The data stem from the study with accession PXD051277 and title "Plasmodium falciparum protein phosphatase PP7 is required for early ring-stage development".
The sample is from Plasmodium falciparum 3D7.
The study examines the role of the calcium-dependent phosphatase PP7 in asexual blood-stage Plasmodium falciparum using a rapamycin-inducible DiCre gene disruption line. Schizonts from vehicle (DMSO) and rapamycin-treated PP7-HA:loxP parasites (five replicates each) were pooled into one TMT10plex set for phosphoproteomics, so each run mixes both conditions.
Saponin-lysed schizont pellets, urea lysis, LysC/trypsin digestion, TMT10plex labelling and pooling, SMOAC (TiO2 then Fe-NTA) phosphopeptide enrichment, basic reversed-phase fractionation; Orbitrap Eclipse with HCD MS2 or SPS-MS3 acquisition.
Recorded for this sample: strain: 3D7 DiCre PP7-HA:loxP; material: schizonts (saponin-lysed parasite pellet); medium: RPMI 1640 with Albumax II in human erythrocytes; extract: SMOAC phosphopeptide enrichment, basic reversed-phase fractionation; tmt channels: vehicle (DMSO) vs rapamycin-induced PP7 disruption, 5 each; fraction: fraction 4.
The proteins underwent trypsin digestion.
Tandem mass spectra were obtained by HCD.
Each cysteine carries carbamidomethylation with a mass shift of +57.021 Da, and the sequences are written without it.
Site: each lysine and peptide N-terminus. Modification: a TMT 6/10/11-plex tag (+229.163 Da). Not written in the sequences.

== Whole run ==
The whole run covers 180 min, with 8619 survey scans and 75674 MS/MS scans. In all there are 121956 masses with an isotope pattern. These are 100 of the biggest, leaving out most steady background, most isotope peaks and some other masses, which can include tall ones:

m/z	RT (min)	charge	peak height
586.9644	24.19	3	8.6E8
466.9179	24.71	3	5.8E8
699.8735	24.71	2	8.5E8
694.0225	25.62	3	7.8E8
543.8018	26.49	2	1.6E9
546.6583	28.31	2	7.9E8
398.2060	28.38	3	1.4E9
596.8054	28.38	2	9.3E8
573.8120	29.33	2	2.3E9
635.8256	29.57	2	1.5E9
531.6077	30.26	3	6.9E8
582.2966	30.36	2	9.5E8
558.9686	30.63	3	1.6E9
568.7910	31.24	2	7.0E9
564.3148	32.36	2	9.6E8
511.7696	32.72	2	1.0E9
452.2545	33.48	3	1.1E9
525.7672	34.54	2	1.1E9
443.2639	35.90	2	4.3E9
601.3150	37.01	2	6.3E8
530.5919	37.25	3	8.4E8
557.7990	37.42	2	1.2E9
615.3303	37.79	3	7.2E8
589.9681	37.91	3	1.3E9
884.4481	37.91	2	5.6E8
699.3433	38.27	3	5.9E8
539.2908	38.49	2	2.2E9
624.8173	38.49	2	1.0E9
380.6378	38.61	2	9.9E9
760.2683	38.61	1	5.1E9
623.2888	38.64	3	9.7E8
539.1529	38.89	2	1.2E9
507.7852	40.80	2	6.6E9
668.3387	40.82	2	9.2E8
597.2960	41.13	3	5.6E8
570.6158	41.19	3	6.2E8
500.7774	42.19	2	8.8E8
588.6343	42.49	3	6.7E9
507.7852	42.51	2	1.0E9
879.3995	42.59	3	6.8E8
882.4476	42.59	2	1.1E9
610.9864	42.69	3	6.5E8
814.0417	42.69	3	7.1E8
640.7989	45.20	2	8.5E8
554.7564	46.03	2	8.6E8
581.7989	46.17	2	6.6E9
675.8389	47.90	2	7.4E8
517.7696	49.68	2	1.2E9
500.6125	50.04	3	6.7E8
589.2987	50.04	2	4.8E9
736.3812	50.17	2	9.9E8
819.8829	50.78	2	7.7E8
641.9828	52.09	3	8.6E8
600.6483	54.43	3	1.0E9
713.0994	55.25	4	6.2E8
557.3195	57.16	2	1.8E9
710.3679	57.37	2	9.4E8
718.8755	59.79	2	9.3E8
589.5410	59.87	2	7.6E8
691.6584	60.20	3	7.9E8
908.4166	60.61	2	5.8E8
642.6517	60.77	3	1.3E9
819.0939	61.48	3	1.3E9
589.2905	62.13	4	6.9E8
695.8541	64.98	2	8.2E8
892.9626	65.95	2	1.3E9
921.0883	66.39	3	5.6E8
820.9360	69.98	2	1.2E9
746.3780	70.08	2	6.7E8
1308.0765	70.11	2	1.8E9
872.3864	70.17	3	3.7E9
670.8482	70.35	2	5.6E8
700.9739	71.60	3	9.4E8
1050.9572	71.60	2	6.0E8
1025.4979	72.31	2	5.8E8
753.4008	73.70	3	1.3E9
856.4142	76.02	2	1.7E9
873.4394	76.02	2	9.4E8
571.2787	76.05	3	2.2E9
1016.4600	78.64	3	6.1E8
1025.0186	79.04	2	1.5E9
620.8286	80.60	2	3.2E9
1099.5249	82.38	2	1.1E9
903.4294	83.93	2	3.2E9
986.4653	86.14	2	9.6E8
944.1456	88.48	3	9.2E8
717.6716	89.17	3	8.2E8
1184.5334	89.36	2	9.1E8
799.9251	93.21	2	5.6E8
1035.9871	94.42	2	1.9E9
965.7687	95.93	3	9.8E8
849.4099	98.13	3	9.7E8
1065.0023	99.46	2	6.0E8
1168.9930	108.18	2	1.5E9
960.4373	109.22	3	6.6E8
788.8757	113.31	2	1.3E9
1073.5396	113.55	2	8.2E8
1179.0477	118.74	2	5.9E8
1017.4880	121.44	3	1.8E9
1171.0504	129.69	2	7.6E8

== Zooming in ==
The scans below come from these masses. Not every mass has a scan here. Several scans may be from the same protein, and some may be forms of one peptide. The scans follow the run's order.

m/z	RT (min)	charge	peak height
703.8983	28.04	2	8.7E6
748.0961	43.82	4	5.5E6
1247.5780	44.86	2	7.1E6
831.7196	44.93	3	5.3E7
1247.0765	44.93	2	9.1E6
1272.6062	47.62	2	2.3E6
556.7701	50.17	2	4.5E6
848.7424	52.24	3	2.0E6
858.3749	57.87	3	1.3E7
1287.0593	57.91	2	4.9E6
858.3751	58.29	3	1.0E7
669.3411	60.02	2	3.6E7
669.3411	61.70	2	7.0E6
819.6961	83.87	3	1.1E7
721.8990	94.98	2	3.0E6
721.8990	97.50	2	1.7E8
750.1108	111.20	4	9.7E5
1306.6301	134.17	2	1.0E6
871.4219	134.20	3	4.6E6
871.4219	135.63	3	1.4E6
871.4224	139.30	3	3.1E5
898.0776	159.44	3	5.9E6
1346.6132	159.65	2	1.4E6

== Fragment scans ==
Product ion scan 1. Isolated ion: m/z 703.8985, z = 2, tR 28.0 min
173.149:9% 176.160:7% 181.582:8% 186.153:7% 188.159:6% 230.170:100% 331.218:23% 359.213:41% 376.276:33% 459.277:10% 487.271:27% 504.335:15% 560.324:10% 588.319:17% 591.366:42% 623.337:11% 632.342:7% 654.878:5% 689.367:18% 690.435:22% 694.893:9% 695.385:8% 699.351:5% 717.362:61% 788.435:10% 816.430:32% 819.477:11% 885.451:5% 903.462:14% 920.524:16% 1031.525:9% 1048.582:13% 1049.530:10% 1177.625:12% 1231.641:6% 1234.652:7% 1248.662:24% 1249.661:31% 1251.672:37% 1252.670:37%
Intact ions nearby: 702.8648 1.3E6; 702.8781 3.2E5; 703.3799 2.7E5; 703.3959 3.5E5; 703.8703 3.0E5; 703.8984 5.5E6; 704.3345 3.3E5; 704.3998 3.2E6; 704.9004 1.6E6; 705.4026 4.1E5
Peptide: EQTEVSQK
Match probability: 99%
Protein: 60S ribosomal protein L35ae, putative (PF3D7_1142600, Q8IHT9)
What each peak is: 230.170 cleaved tag; 331.218 a1; 359.213 b1; 376.276 y1; 459.277 a2; 487.271 b2; 504.335 y2; 560.324 a3; 588.319 b3; 591.366 y3; 689.367 a4; 690.435 y4; 694.893 parent-H2O^2; 695.385 parent-NH3^2; 699.351 b4-H2O; 717.362 b4; 788.435 a5; 816.430 b5; 819.477 y5; 885.451 b6-H2O; 903.462 b6; 920.524 y6; 1031.525 b7; 1048.582 y7

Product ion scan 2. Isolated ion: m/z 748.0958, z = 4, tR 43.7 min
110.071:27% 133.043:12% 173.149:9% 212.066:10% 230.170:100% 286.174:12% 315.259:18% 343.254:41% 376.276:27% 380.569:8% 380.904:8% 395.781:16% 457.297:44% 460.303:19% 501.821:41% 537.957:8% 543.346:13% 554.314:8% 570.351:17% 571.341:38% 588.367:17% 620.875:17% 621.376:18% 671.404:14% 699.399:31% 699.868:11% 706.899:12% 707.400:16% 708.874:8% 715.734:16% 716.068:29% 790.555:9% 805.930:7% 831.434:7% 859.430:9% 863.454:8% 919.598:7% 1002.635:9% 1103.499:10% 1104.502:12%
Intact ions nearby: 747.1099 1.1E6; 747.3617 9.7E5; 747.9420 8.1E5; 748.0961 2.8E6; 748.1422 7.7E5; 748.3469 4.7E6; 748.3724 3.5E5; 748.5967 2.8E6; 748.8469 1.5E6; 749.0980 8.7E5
Peptide: INNQCEDNS(ph)EGDTHM(ox)EGKK
Match probability: 55%
Other candidates: INNQCEDNSEGDT(ph)HM(ox)EGKK - 40%
Protein: Regulator of initiation factor 2 (eIF2) (PF3D7_0322400, C0H485)
What each peak is, assuming the first: 110.071 imm. H; 133.043 imm. C(cam); 230.170 cleaved tag; 315.259 a1; 343.254 b1; 376.276 y1; 395.781 y3^2; 457.297 b2; 460.303 y4^2; 543.346 a3; 554.314 b3-NH3; 571.341 b3; 671.404 a4; 699.399 b4; 790.555 y3; 831.434 a5; 859.430 b5; 919.598 y4; 1002.635 y5-CH4SO; 1103.499 b7; 1104.502 b7 13C

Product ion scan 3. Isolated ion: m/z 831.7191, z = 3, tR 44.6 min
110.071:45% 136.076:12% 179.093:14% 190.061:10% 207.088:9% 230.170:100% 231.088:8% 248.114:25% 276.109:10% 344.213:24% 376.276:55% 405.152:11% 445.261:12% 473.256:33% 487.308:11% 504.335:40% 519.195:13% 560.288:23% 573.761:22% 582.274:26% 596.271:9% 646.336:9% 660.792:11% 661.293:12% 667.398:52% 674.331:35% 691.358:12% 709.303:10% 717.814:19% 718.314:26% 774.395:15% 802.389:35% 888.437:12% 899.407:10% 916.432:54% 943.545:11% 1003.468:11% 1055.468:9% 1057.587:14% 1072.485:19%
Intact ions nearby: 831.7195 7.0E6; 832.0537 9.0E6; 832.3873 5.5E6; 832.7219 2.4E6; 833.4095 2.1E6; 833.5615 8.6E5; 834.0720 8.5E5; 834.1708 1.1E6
Peptide: NESNQNSS(ph)HENIYYQK
Match probability: 95%
Protein: Basal complex transmembrane protein 1 (PF3D7_0611600, C6KSW1)
What each peak is: 110.071 imm. H; 136.076 imm. Y; 230.170 cleaved tag; 344.213 b1; 376.276 y1; 445.261 a2; 473.256 b2; 487.308 y2-NH3; 504.335 y2; 560.288 b3; 646.336 a4; 667.398 y3; 674.331 b4; 774.395 a5; 802.389 b5; 888.437 a6; 899.407 b6-NH3; 916.432 b6; 943.545 y5; 1003.468 b7; 1057.587 y6; 1072.485 b8-H3PO4

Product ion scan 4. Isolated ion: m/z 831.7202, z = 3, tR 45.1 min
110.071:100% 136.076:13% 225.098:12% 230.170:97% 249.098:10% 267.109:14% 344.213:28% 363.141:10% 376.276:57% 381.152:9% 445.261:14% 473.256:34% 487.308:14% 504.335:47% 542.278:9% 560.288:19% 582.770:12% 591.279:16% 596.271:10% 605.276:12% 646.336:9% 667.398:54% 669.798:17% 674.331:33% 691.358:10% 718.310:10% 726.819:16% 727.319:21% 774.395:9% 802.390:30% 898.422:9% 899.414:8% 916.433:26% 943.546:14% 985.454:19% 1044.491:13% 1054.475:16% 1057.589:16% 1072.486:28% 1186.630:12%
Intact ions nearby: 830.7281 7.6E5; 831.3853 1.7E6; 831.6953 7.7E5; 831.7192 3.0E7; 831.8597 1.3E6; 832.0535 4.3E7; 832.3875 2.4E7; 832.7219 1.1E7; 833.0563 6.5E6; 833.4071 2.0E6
The same precursor as scan 3. A modification may sit on another residue here, which would move the fragments between the two sites. Shared peaks include that scan's b4, b5, b6, y1, y2, y3, y5 and y6.
Peptide: NESNQNS(ph)SHENIYYQK
Match probability: 60%
Other candidates: NESNQNSS(ph)HENIYYQK - 40%
Protein: Basal complex transmembrane protein 1 (PF3D7_0611600, C6KSW1)
What each peak is, assuming the first: 110.071 imm. H; 136.076 imm. Y; 225.098 internal SH; 230.170 cleaved tag; 249.098 internal HE-H2O; 267.109 internal HE; 344.213 b1; 363.141 internal HEN-H2O; 376.276 y1; 381.152 internal HEN; 445.261 a2; 473.256 b2; 487.308 y2-NH3; 504.335 y2; 542.278 b3-H2O; 560.288 b3; 605.276 b9-H3PO4^2; 646.336 a4; 667.398 y3; 669.798 b10-H3PO4^2; 674.331 b4; 726.819 b11-H3PO4^2; 727.319 b11-H3PO4^2 13C; 774.395 a5; 802.390 b5; 898.422 b6-H2O; 899.414 b6-NH3; 916.433 b6; 943.546 y5; 985.454 b7-H3PO4; 1057.589 y6; 1072.486 b8-H3PO4; 1186.630 y7

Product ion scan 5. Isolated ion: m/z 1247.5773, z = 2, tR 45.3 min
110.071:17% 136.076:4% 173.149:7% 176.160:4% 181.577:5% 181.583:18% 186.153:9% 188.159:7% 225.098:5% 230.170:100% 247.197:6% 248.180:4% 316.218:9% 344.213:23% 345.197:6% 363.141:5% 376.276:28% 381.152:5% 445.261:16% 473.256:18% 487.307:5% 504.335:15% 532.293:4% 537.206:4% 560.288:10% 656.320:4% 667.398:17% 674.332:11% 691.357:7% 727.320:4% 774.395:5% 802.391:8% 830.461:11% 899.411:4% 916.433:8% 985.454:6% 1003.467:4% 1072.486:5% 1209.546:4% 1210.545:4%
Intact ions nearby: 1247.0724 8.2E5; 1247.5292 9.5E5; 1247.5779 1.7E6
Peptide: NESNQNSS(ph)HENIYYQK via the M+1 peak
Match probability: 85%
Other candidates: NESNQNS(ph)SHENIYYQK via the M+1 peak - 15%
Protein: Basal complex transmembrane protein 1 (PF3D7_0611600, C6KSW1)
What each peak is, assuming the first: 110.071 imm. H; 136.076 imm. Y; 230.170 cleaved tag; 316.218 a1; 344.213 b1; 363.141 internal HEN-H2O; 376.276 y1; 381.152 internal HEN; 445.261 a2; 473.256 b2; 487.307 y2-NH3; 504.335 y2; 532.293 a3; 560.288 b3; 656.320 b4-H2O; 667.398 y3; 674.332 b4; 774.395 a5; 802.391 b5; 830.461 y4; 899.411 b6-NH3; 916.433 b6; 985.454 b7-H2O; 1003.467 b7; 1072.486 b8-H3PO4; 1209.546 b9-H3PO4; 1210.545 b9-H3PO4 13C

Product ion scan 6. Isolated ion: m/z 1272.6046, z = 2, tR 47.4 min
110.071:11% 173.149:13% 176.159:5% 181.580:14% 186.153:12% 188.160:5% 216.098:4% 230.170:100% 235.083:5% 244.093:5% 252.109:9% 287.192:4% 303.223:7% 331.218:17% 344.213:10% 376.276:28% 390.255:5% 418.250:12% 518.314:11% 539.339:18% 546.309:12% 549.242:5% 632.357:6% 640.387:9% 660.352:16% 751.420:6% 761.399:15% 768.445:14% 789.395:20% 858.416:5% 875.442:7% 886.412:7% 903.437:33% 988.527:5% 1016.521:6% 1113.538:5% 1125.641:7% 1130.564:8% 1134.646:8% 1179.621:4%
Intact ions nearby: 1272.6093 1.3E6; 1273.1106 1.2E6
Peptide: TSQNENINHS(ph)LNDQTYK
Match probability: 99%
Protein: Basal complex transmembrane protein 1 (PF3D7_0611600, C6KSW1)
What each peak is: 110.071 imm. H; 216.098 internal SQ; 230.170 cleaved tag; 244.093 internal NE; 252.109 internal NH; 303.223 a1; 331.218 b1; 376.276 y1; 390.255 a2; 418.250 b2; 518.314 a3; 539.339 y2; 546.309 b3; 632.357 a4; 640.387 y3; 660.352 b4; 751.420 y4-NH3; 761.399 a5; 768.445 y4; 789.395 b5; 875.442 a6; 886.412 b6-NH3; 903.437 b6; 988.527 a7; 1016.521 b7; 1113.538 b8-NH3; 1130.564 b8; 1179.621 y8-H3PO4

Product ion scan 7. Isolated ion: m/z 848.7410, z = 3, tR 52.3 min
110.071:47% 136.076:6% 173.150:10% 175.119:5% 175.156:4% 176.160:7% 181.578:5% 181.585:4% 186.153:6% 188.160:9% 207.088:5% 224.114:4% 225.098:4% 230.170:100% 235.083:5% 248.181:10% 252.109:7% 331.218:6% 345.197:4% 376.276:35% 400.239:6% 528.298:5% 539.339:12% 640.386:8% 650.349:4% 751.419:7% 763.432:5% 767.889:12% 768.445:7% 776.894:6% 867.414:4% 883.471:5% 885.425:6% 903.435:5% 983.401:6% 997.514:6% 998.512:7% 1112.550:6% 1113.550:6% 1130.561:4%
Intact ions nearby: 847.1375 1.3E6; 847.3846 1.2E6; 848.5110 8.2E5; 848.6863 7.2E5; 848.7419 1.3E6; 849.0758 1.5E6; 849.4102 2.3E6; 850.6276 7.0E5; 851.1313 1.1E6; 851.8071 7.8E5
Same neutral mass as scan 6, at another charge, but 5 min later. A modification may sit on another residue here, which would move the fragments between the two sites. The peaks in common include scan 6's b1, y1, y2, y3 and y4.
Peptide: TS(ph)QNENINHSLNDQTYK
Match probability: 95%
Protein: Basal complex transmembrane protein 1 (PF3D7_0611600, C6KSW1)
What each peak is: 110.071 imm. H; 136.076 imm. Y; 207.088 internal HS-H2O; 224.114 internal NH-CO; 225.098 internal HS; 230.170 cleaved tag; 252.109 internal NH; 331.218 b1; 376.276 y1; 400.239 b2-H3PO4; 528.298 b3-H3PO4; 539.339 y2; 640.386 y3; 751.419 y4-NH3; 768.445 y4; 883.471 y5; 885.425 b6-H3PO4; 983.401 b6; 997.514 y6; 998.512 b7-H3PO4; 1112.550 b8-H3PO4; 1113.550 b8-H3PO4 13C

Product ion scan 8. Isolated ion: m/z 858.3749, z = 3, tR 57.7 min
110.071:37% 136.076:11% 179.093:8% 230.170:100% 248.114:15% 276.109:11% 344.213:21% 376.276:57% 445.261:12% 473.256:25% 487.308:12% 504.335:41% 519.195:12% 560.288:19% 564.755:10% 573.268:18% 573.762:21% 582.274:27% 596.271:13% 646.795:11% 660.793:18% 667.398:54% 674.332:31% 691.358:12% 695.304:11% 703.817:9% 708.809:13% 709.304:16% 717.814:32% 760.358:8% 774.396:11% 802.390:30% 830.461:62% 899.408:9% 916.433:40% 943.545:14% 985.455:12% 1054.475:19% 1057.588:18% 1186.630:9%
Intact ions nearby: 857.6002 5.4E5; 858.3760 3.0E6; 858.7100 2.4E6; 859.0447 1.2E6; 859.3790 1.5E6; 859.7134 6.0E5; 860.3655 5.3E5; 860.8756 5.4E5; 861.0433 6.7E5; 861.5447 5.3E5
Relative to scan 3, the neutral mass is about 79.97 Da heavier. The peaks in common include scan 3's b4, b5, b6, y1, y2, y3, y5 and y6.
Peptide: NESNQNS(ph)S(ph)HENIYYQK
Match probability: 99%
Protein: Basal complex transmembrane protein 1 (PF3D7_0611600, C6KSW1)
What each peak is: 110.071 imm. H; 136.076 imm. Y; 230.170 cleaved tag; 344.213 b1; 376.276 y1; 445.261 a2; 473.256 b2; 487.308 y2-NH3; 504.335 y2; 560.288 b3; 667.398 y3; 674.332 b4; 774.396 a5; 802.390 b5; 830.461 y4; 899.408 b6-NH3; 916.433 b6; 943.545 y5; 985.455 b7-H3PO4; 1057.588 y6; 1186.630 y7

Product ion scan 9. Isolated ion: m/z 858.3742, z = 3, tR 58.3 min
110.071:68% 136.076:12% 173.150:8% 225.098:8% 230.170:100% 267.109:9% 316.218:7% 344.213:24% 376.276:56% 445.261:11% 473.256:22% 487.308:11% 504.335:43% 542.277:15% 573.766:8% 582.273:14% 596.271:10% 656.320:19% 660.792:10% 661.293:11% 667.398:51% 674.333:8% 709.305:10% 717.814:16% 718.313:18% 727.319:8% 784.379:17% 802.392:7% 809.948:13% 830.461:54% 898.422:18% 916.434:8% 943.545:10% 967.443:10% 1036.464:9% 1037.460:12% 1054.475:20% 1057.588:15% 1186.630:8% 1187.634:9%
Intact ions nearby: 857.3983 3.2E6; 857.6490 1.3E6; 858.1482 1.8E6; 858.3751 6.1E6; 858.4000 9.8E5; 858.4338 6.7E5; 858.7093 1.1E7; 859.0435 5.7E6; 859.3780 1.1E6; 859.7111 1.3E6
Same precursor as scan 8. Recurring here: scan 8's b6, y1, y2, y3, y4, y5, y6 and y7.
Peptide: NESNQNS(ph)S(ph)HENIYYQK
Match probability: 70%
Other candidates: NES(ph)NQNSS(ph)HENIYYQK - 15%; NES(ph)NQNS(ph)SHENIYYQK - 10%
Protein: Basal complex transmembrane protein 1 (PF3D7_0611600, C6KSW1)
What each peak is, assuming the first: 110.071 imm. H; 136.076 imm. Y; 230.170 cleaved tag; 267.109 internal HE; 316.218 a1; 344.213 b1; 376.276 y1; 445.261 a2; 473.256 b2; 487.308 y2-NH3; 504.335 y2; 542.277 b3-H2O; 656.320 b4-H2O; 667.398 y3; 674.333 b4; 784.379 b5-H2O; 802.392 b5; 830.461 y4; 898.422 b6-H2O; 916.434 b6; 943.545 y5; 1057.588 y6; 1186.630 y7; 1187.634 y7 13C

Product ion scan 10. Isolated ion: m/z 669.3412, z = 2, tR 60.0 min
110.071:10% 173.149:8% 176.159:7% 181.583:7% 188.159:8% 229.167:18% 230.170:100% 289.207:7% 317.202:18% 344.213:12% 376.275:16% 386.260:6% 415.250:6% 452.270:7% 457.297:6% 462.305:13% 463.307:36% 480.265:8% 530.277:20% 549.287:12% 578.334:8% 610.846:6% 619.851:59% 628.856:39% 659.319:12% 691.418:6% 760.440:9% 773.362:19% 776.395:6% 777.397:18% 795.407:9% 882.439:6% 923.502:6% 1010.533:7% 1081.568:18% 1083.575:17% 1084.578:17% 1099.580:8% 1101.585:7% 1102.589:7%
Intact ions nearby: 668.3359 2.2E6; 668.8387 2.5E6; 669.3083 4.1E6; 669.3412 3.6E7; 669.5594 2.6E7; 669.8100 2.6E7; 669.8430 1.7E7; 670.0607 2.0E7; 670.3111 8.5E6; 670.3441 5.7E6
Peptide: SYS(ph)LDSK
Match probability: 99%
Protein: Basal complex transmembrane protein 1 (PF3D7_0611600, C6KSW1)
What each peak is: 230.170 cleaved tag; 289.207 a1; 317.202 b1; 376.275 y1; 452.270 a2; 463.307 y2; 480.265 b2; 549.287 b3-H3PO4; 578.334 y3; 691.418 y4; 760.440 y5-H3PO4; 777.397 b5-H3PO4; 923.502 y6-H3PO4

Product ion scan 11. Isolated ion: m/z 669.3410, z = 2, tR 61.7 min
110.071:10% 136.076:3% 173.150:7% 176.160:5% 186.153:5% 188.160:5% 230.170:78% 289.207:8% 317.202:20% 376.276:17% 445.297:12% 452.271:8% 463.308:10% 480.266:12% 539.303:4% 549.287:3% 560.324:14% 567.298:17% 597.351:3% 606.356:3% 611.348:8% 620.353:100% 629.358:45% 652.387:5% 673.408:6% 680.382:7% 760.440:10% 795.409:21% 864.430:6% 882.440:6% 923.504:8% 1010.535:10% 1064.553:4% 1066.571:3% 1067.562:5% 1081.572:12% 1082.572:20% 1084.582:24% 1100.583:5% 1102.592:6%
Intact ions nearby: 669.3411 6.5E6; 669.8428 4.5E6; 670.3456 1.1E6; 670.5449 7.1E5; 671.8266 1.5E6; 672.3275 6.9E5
The same precursor as scan 10, but 2 min later. A modification may sit on another residue here, which would move the fragments between the two sites. Shared peaks include scan 10's b1, b2 and y1.
Peptide: SYSLDS(ph)K
Match probability: 99%
Protein: Basal complex transmembrane protein 1 (PF3D7_0611600, C6KSW1)
What each peak is: 136.076 imm. Y; 230.170 cleaved tag; 289.207 a1; 317.202 b1; 376.276 y1; 445.297 y2-H3PO4; 452.271 a2; 480.266 b2; 539.303 a3; 549.287 b3-H2O; 560.324 y3-H3PO4; 567.298 b3; 620.353 parent-H3PO4^2; 652.387 a4; 673.408 y4-H3PO4; 680.382 b4; 760.440 y5-H3PO4; 795.409 b5; 864.430 b6-H3PO4; 923.504 y6-H3PO4

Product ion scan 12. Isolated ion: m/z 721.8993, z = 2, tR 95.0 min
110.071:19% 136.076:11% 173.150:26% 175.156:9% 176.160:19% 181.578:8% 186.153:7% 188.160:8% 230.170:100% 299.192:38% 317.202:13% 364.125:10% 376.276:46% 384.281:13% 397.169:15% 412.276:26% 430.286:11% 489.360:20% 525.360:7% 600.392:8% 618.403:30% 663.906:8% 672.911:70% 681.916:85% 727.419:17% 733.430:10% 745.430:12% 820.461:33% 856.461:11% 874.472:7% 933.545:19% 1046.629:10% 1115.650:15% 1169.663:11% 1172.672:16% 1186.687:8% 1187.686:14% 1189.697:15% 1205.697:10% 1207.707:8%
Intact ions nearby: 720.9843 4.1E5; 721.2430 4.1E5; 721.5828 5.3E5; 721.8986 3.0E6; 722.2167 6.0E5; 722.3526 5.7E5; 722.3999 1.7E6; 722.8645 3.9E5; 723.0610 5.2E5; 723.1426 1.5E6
Peptide: S(ph)IISDELK
Match probability: 99%
Protein: Basal complex transmembrane protein 1 (PF3D7_0611600, C6KSW1)
What each peak is: 230.170 cleaved tag; 376.276 y1; 397.169 b1; 412.276 b2-H3PO4; 489.360 y2; 525.360 b3-H3PO4; 600.392 y3-H2O; 618.403 y3; 672.911 parent-H3PO4^2; 727.419 b5-H3PO4; 733.430 y4; 820.461 y5; 856.461 b6-H3PO4; 933.545 y6; 1046.629 y7

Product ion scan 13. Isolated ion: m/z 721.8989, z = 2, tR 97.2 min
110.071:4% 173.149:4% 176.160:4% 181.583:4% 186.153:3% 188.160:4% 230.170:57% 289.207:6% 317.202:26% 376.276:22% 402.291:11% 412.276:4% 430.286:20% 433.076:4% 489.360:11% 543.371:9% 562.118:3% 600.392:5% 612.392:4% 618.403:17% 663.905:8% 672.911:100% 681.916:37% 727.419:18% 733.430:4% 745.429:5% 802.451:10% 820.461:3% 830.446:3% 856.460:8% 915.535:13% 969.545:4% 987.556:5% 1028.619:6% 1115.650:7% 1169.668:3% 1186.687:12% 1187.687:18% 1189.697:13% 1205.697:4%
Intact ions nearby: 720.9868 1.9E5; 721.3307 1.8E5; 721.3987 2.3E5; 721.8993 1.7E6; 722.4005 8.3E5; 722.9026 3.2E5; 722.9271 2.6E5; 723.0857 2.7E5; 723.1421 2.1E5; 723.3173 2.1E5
Same precursor as scan 12, but 2 min later. A modification may sit on another residue here, which would move the fragments between the two sites. Shared peaks include that scan's y1, y2, y3 and y4.
Peptide: SIIS(ph)DELK
Match probability: 99%
Protein: Basal complex transmembrane protein 1 (PF3D7_0611600, C6KSW1)
What each peak is: 230.170 cleaved tag; 289.207 a1; 317.202 b1; 376.276 y1; 402.291 a2; 412.276 b2-H2O; 430.286 b2; 489.360 y2; 543.371 b3; 600.392 y3-H2O; 612.392 b4-H3PO4; 618.403 y3; 672.911 parent-H3PO4^2; 727.419 b5-H3PO4; 733.430 y4; 802.451 y5-H3PO4; 856.460 b6-H3PO4; 915.535 y6-H3PO4; 969.545 b7-H3PO4; 1028.619 y7-H3PO4

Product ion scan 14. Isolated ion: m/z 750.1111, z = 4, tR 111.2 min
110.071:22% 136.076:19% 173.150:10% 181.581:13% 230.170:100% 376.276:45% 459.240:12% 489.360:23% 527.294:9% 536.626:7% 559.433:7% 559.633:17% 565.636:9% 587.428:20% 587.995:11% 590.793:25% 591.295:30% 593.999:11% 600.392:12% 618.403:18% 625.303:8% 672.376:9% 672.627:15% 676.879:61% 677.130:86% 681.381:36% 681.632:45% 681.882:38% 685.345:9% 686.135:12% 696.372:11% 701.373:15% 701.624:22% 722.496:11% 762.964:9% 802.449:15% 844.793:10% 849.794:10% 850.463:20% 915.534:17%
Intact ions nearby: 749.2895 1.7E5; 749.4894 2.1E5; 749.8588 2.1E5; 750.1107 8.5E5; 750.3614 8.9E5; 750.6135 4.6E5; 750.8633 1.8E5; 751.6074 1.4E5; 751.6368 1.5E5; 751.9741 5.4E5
Compared with scan 12, this peptide measures about 1554.63 Da heavier. Shared peaks include scan 12's y1, y2 and y3.
Peptide: NDRSYSLDS(ph)KS(ph)IIS(ph)DELK
Match probability: 70%
Other candidates: NDRSYS(ph)LDSKS(ph)IIS(ph)DELK - 5%; something else - 25%
Protein: Basal complex transmembrane protein 1 (PF3D7_0611600, C6KSW1), if the peptide is right
What each peak is, assuming the first: 136.076 imm. Y; 230.170 cleaved tag; 376.276 y1; 459.240 b2; 489.360 y2; 590.793 b8^2; 591.295 b8^2 13C; 600.392 y3-H2O; 618.403 y3; 625.303 b9-H3PO4^2; 685.345 b4-NH3; 802.449 y5-H3PO4; 915.534 y6-H3PO4

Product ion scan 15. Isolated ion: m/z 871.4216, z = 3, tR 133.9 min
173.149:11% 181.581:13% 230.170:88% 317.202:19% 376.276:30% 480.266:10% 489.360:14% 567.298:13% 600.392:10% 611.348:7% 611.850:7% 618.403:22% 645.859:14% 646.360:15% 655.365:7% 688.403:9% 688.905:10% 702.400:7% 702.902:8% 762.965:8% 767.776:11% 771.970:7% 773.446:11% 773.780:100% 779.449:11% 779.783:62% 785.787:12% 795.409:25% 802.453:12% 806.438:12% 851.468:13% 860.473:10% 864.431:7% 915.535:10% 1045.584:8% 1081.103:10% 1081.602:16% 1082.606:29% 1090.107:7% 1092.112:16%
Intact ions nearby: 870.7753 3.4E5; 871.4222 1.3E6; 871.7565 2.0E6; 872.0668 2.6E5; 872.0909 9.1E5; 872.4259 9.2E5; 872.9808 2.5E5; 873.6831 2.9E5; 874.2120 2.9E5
Against scan 12, this peptide measures about 1169.46 Da heavier. Shared peaks include scan 12's y1, y2 and y3.
Peptide: SYSLDS(ph)KS(ph)IIS(ph)DELK
Match probability: 99%
Protein: Basal complex transmembrane protein 1 (PF3D7_0611600, C6KSW1)
What each peak is: 230.170 cleaved tag; 317.202 b1; 376.276 y1; 480.266 b2; 489.360 y2; 567.298 b3; 600.392 y3-H2O; 611.348 b7-H3PO4^2; 611.850 b7-H3PO4^2 13C; 618.403 y3; 795.409 b5; 802.453 y5-H3PO4; 864.431 b6-H3PO4; 915.535 y6-H3PO4

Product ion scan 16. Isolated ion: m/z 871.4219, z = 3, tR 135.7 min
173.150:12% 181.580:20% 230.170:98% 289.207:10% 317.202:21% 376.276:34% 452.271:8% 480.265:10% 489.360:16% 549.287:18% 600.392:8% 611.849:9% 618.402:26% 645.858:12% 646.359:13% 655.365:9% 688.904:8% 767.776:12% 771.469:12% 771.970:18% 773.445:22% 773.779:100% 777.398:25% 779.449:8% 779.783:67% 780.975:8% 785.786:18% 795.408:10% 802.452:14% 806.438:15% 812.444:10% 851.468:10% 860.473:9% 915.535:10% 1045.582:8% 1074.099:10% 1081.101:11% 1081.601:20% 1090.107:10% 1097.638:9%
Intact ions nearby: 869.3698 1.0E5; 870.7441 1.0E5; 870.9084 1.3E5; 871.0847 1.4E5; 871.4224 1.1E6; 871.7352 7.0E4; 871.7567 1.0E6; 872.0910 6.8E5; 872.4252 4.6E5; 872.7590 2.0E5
Peptide: SYS(ph)LDSKS(ph)IIS(ph)DELK
Match probability: 45%
Other candidates: SYS(ph)LDS(ph)KSIIS(ph)DELK - 45%; SYSLDS(ph)KS(ph)IIS(ph)DELK - 10%
Protein: Basal complex transmembrane protein 1 (PF3D7_0611600, C6KSW1)
What each peak is, assuming the first: 230.170 cleaved tag; 289.207 a1; 317.202 b1; 376.276 y1; 452.271 a2; 480.265 b2; 489.360 y2; 549.287 b3-H3PO4; 600.392 y3-H2O; 618.402 y3; 777.398 b5-H3PO4; 802.452 y5-H3PO4; 915.535 y6-H3PO4

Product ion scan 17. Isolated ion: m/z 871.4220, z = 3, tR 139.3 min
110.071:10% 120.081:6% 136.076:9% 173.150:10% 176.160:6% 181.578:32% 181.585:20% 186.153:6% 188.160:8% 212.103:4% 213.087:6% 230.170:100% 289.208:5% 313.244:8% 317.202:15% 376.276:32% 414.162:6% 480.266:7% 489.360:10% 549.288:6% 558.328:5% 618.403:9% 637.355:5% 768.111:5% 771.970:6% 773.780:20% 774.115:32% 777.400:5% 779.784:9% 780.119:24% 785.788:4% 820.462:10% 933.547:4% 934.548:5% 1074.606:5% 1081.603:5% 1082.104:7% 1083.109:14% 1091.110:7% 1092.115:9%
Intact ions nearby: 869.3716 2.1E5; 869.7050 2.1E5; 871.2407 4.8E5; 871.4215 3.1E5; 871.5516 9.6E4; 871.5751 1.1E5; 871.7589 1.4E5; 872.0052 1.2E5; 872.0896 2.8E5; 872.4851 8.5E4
Same precursor as scan 15, but 5 min later. A modification may sit on another residue here, which would move the fragments between the two sites. Recurring here: scan 15's b1, b2, y1, y2 and y3.
Peptide: SYS(ph)LDS(ph)KS(ph)IISDELK
Match probability: 95%
Protein: Basal complex transmembrane protein 1 (PF3D7_0611600, C6KSW1)
What each peak is: 136.076 imm. Y; 230.170 cleaved tag; 289.208 a1; 317.202 b1; 376.276 y1; 480.266 b2; 489.360 y2; 549.288 b3-H3PO4; 558.328 y8-H3PO4^2; 618.403 y3; 777.400 b5-H3PO4; 820.462 y5; 933.547 y6; 934.548 y6 13C

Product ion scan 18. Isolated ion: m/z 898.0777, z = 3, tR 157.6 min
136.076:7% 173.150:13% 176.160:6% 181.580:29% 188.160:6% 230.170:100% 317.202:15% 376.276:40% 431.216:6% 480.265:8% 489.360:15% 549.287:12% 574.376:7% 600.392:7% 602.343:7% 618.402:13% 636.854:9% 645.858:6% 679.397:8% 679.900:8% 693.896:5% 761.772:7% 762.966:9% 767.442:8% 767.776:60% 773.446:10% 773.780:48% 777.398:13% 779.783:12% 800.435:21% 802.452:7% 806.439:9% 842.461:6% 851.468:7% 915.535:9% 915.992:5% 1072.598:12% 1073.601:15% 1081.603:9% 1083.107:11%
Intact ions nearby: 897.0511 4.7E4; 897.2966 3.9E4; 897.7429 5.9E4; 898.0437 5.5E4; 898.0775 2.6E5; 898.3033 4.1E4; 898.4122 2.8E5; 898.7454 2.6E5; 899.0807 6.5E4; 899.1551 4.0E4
Compared with scan 17, the neutral mass is about 79.97 Da heavier. The peaks in common include that scan's b1, b2, y1, y2 and y3.
Peptide: SYS(ph)LDS(ph)KS(ph)IIS(ph)DELK
Match probability: 98%
Protein: Basal complex transmembrane protein 1 (PF3D7_0611600, C6KSW1)
What each peak is: 136.076 imm. Y; 230.170 cleaved tag; 317.202 b1; 376.276 y1; 480.265 b2; 489.360 y2; 549.287 b3-H3PO4; 600.392 y3-H2O; 618.402 y3; 777.398 b5-H3PO4; 802.452 y5-H3PO4; 915.535 y6-H3PO4

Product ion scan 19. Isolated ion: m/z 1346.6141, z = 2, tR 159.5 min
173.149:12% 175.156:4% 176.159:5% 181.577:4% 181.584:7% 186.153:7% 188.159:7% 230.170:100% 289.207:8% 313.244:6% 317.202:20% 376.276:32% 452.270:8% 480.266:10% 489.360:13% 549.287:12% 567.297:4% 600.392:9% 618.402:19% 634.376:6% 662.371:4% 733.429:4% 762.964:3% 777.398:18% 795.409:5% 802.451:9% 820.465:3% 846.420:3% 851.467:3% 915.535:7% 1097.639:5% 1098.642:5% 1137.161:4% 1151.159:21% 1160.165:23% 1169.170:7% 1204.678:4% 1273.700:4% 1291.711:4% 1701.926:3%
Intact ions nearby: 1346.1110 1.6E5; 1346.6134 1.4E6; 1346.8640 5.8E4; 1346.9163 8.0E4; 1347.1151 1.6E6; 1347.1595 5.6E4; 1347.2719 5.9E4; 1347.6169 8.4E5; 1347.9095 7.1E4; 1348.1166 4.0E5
Same neutral mass as scan 18, in a different charge state, but 2 min later. Recurring here: scan 18's b1, b2, y1, y2 and y3.
Peptide: SYS(ph)LDS(ph)KS(ph)IIS(ph)DELK
Match probability: 90%
Protein: Basal complex transmembrane protein 1 (PF3D7_0611600, C6KSW1)
What each peak is: 230.170 cleaved tag; 289.207 a1; 317.202 b1; 376.276 y1; 452.270 a2; 480.266 b2; 489.360 y2; 549.287 b3-H3PO4; 600.392 y3-H2O; 618.402 y3; 662.371 b4-H3PO4; 733.429 y4; 777.398 b5-H3PO4; 802.451 y5-H3PO4; 915.535 y6-H3PO4

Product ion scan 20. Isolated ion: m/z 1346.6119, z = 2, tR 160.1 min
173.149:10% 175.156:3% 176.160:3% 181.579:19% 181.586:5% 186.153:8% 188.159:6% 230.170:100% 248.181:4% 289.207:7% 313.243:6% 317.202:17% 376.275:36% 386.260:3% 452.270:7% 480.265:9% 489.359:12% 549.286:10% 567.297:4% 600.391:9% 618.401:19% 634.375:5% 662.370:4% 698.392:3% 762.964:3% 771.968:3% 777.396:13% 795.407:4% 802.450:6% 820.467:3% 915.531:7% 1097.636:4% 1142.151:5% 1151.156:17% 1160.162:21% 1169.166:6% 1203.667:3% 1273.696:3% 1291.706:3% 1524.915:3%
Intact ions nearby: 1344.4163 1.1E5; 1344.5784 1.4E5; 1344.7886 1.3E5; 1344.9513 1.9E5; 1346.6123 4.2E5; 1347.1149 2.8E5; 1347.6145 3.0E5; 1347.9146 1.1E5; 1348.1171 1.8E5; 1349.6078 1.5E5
Same neutral mass as scan 18, in a different charge state, but 3 min later. The peaks in common include scan 18's b1, b2, y1, y2 and y3.
Peptide: SYS(ph)LDS(ph)KS(ph)IIS(ph)DELK
Match probability: 85%
Other candidates: something else - 15%
Protein: Basal complex transmembrane protein 1 (PF3D7_0611600, C6KSW1)
What each peak is: 230.170 cleaved tag; 289.207 a1; 317.202 b1; 376.275 y1; 452.270 a2; 480.265 b2; 489.359 y2; 549.286 b3-H3PO4; 600.391 y3-H2O; 618.401 y3; 662.370 b4-H3PO4; 777.396 b5-H3PO4; 802.450 y5-H3PO4; 915.531 y6-H3PO4

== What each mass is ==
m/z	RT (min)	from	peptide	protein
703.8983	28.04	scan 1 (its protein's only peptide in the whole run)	EQTEVSQK	60S ribosomal protein L35ae, putative (Q8IHT9) (rests on one peptide)
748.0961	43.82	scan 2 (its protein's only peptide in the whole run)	INNQCEDNS(ph)EGDTHM(ox)EGKK (site uncertain)	Regulator of initiation factor 2 (eIF2) (C0H485) (rests on one peptide)
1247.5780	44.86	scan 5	NESNQNSS(ph)HENIYYQK via the M+1 peak (site uncertain)	Basal complex transmembrane protein 1 (C6KSW1)
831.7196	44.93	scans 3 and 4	NESNQNSS(ph)HENIYYQK	Basal complex transmembrane protein 1 (C6KSW1)
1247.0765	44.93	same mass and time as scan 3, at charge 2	NESNQNSS(ph)HENIYYQK	Basal complex transmembrane protein 1 (C6KSW1)
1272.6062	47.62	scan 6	TSQNENINHS(ph)LNDQTYK	Basal complex transmembrane protein 1 (C6KSW1)
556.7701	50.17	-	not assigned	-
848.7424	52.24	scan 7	TS(ph)QNENINHSLNDQTYK	Basal complex transmembrane protein 1 (C6KSW1)
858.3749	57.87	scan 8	NESNQNS(ph)S(ph)HENIYYQK	Basal complex transmembrane protein 1 (C6KSW1)
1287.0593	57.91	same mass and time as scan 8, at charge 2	NESNQNS(ph)S(ph)HENIYYQK	Basal complex transmembrane protein 1 (C6KSW1)
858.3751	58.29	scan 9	NESNQNS(ph)S(ph)HENIYYQK (site uncertain)	Basal complex transmembrane protein 1 (C6KSW1)
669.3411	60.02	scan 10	SYS(ph)LDSK	Basal complex transmembrane protein 1 (C6KSW1)
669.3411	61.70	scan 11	SYSLDS(ph)K	Basal complex transmembrane protein 1 (C6KSW1)
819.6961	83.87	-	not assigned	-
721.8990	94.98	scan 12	S(ph)IISDELK	Basal complex transmembrane protein 1 (C6KSW1)
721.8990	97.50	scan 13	SIIS(ph)DELK	Basal complex transmembrane protein 1 (C6KSW1)
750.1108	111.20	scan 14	NDRSYSLDS(ph)KS(ph)IIS(ph)DELK (uncertain)	Basal complex transmembrane protein 1 (C6KSW1), if the peptide is right
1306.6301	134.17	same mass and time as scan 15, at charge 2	SYSLDS(ph)KS(ph)IIS(ph)DELK	Basal complex transmembrane protein 1 (C6KSW1)
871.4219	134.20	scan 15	SYSLDS(ph)KS(ph)IIS(ph)DELK	Basal complex transmembrane protein 1 (C6KSW1)
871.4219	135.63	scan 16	SYS(ph)LDSKS(ph)IIS(ph)DELK (site uncertain)	Basal complex transmembrane protein 1 (C6KSW1)
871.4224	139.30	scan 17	SYS(ph)LDS(ph)KS(ph)IISDELK	Basal complex transmembrane protein 1 (C6KSW1)
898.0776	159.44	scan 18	SYS(ph)LDS(ph)KS(ph)IIS(ph)DELK	Basal complex transmembrane protein 1 (C6KSW1)
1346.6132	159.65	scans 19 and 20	SYS(ph)LDS(ph)KS(ph)IIS(ph)DELK	Basal complex transmembrane protein 1 (C6KSW1)

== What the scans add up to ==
- Scans 3, 4, 5, 6, 7, 8, 9, 10, 11, 12, 13, 15, 16, 17, 18, 19 and 20: 5 peptides of Basal complex transmembrane protein 1 (PF3D7_0611600, C6KSW1). These scans cover residues 355-369, 395-410 and 412-428 of its 650 residues. Scan 14 may belong here too.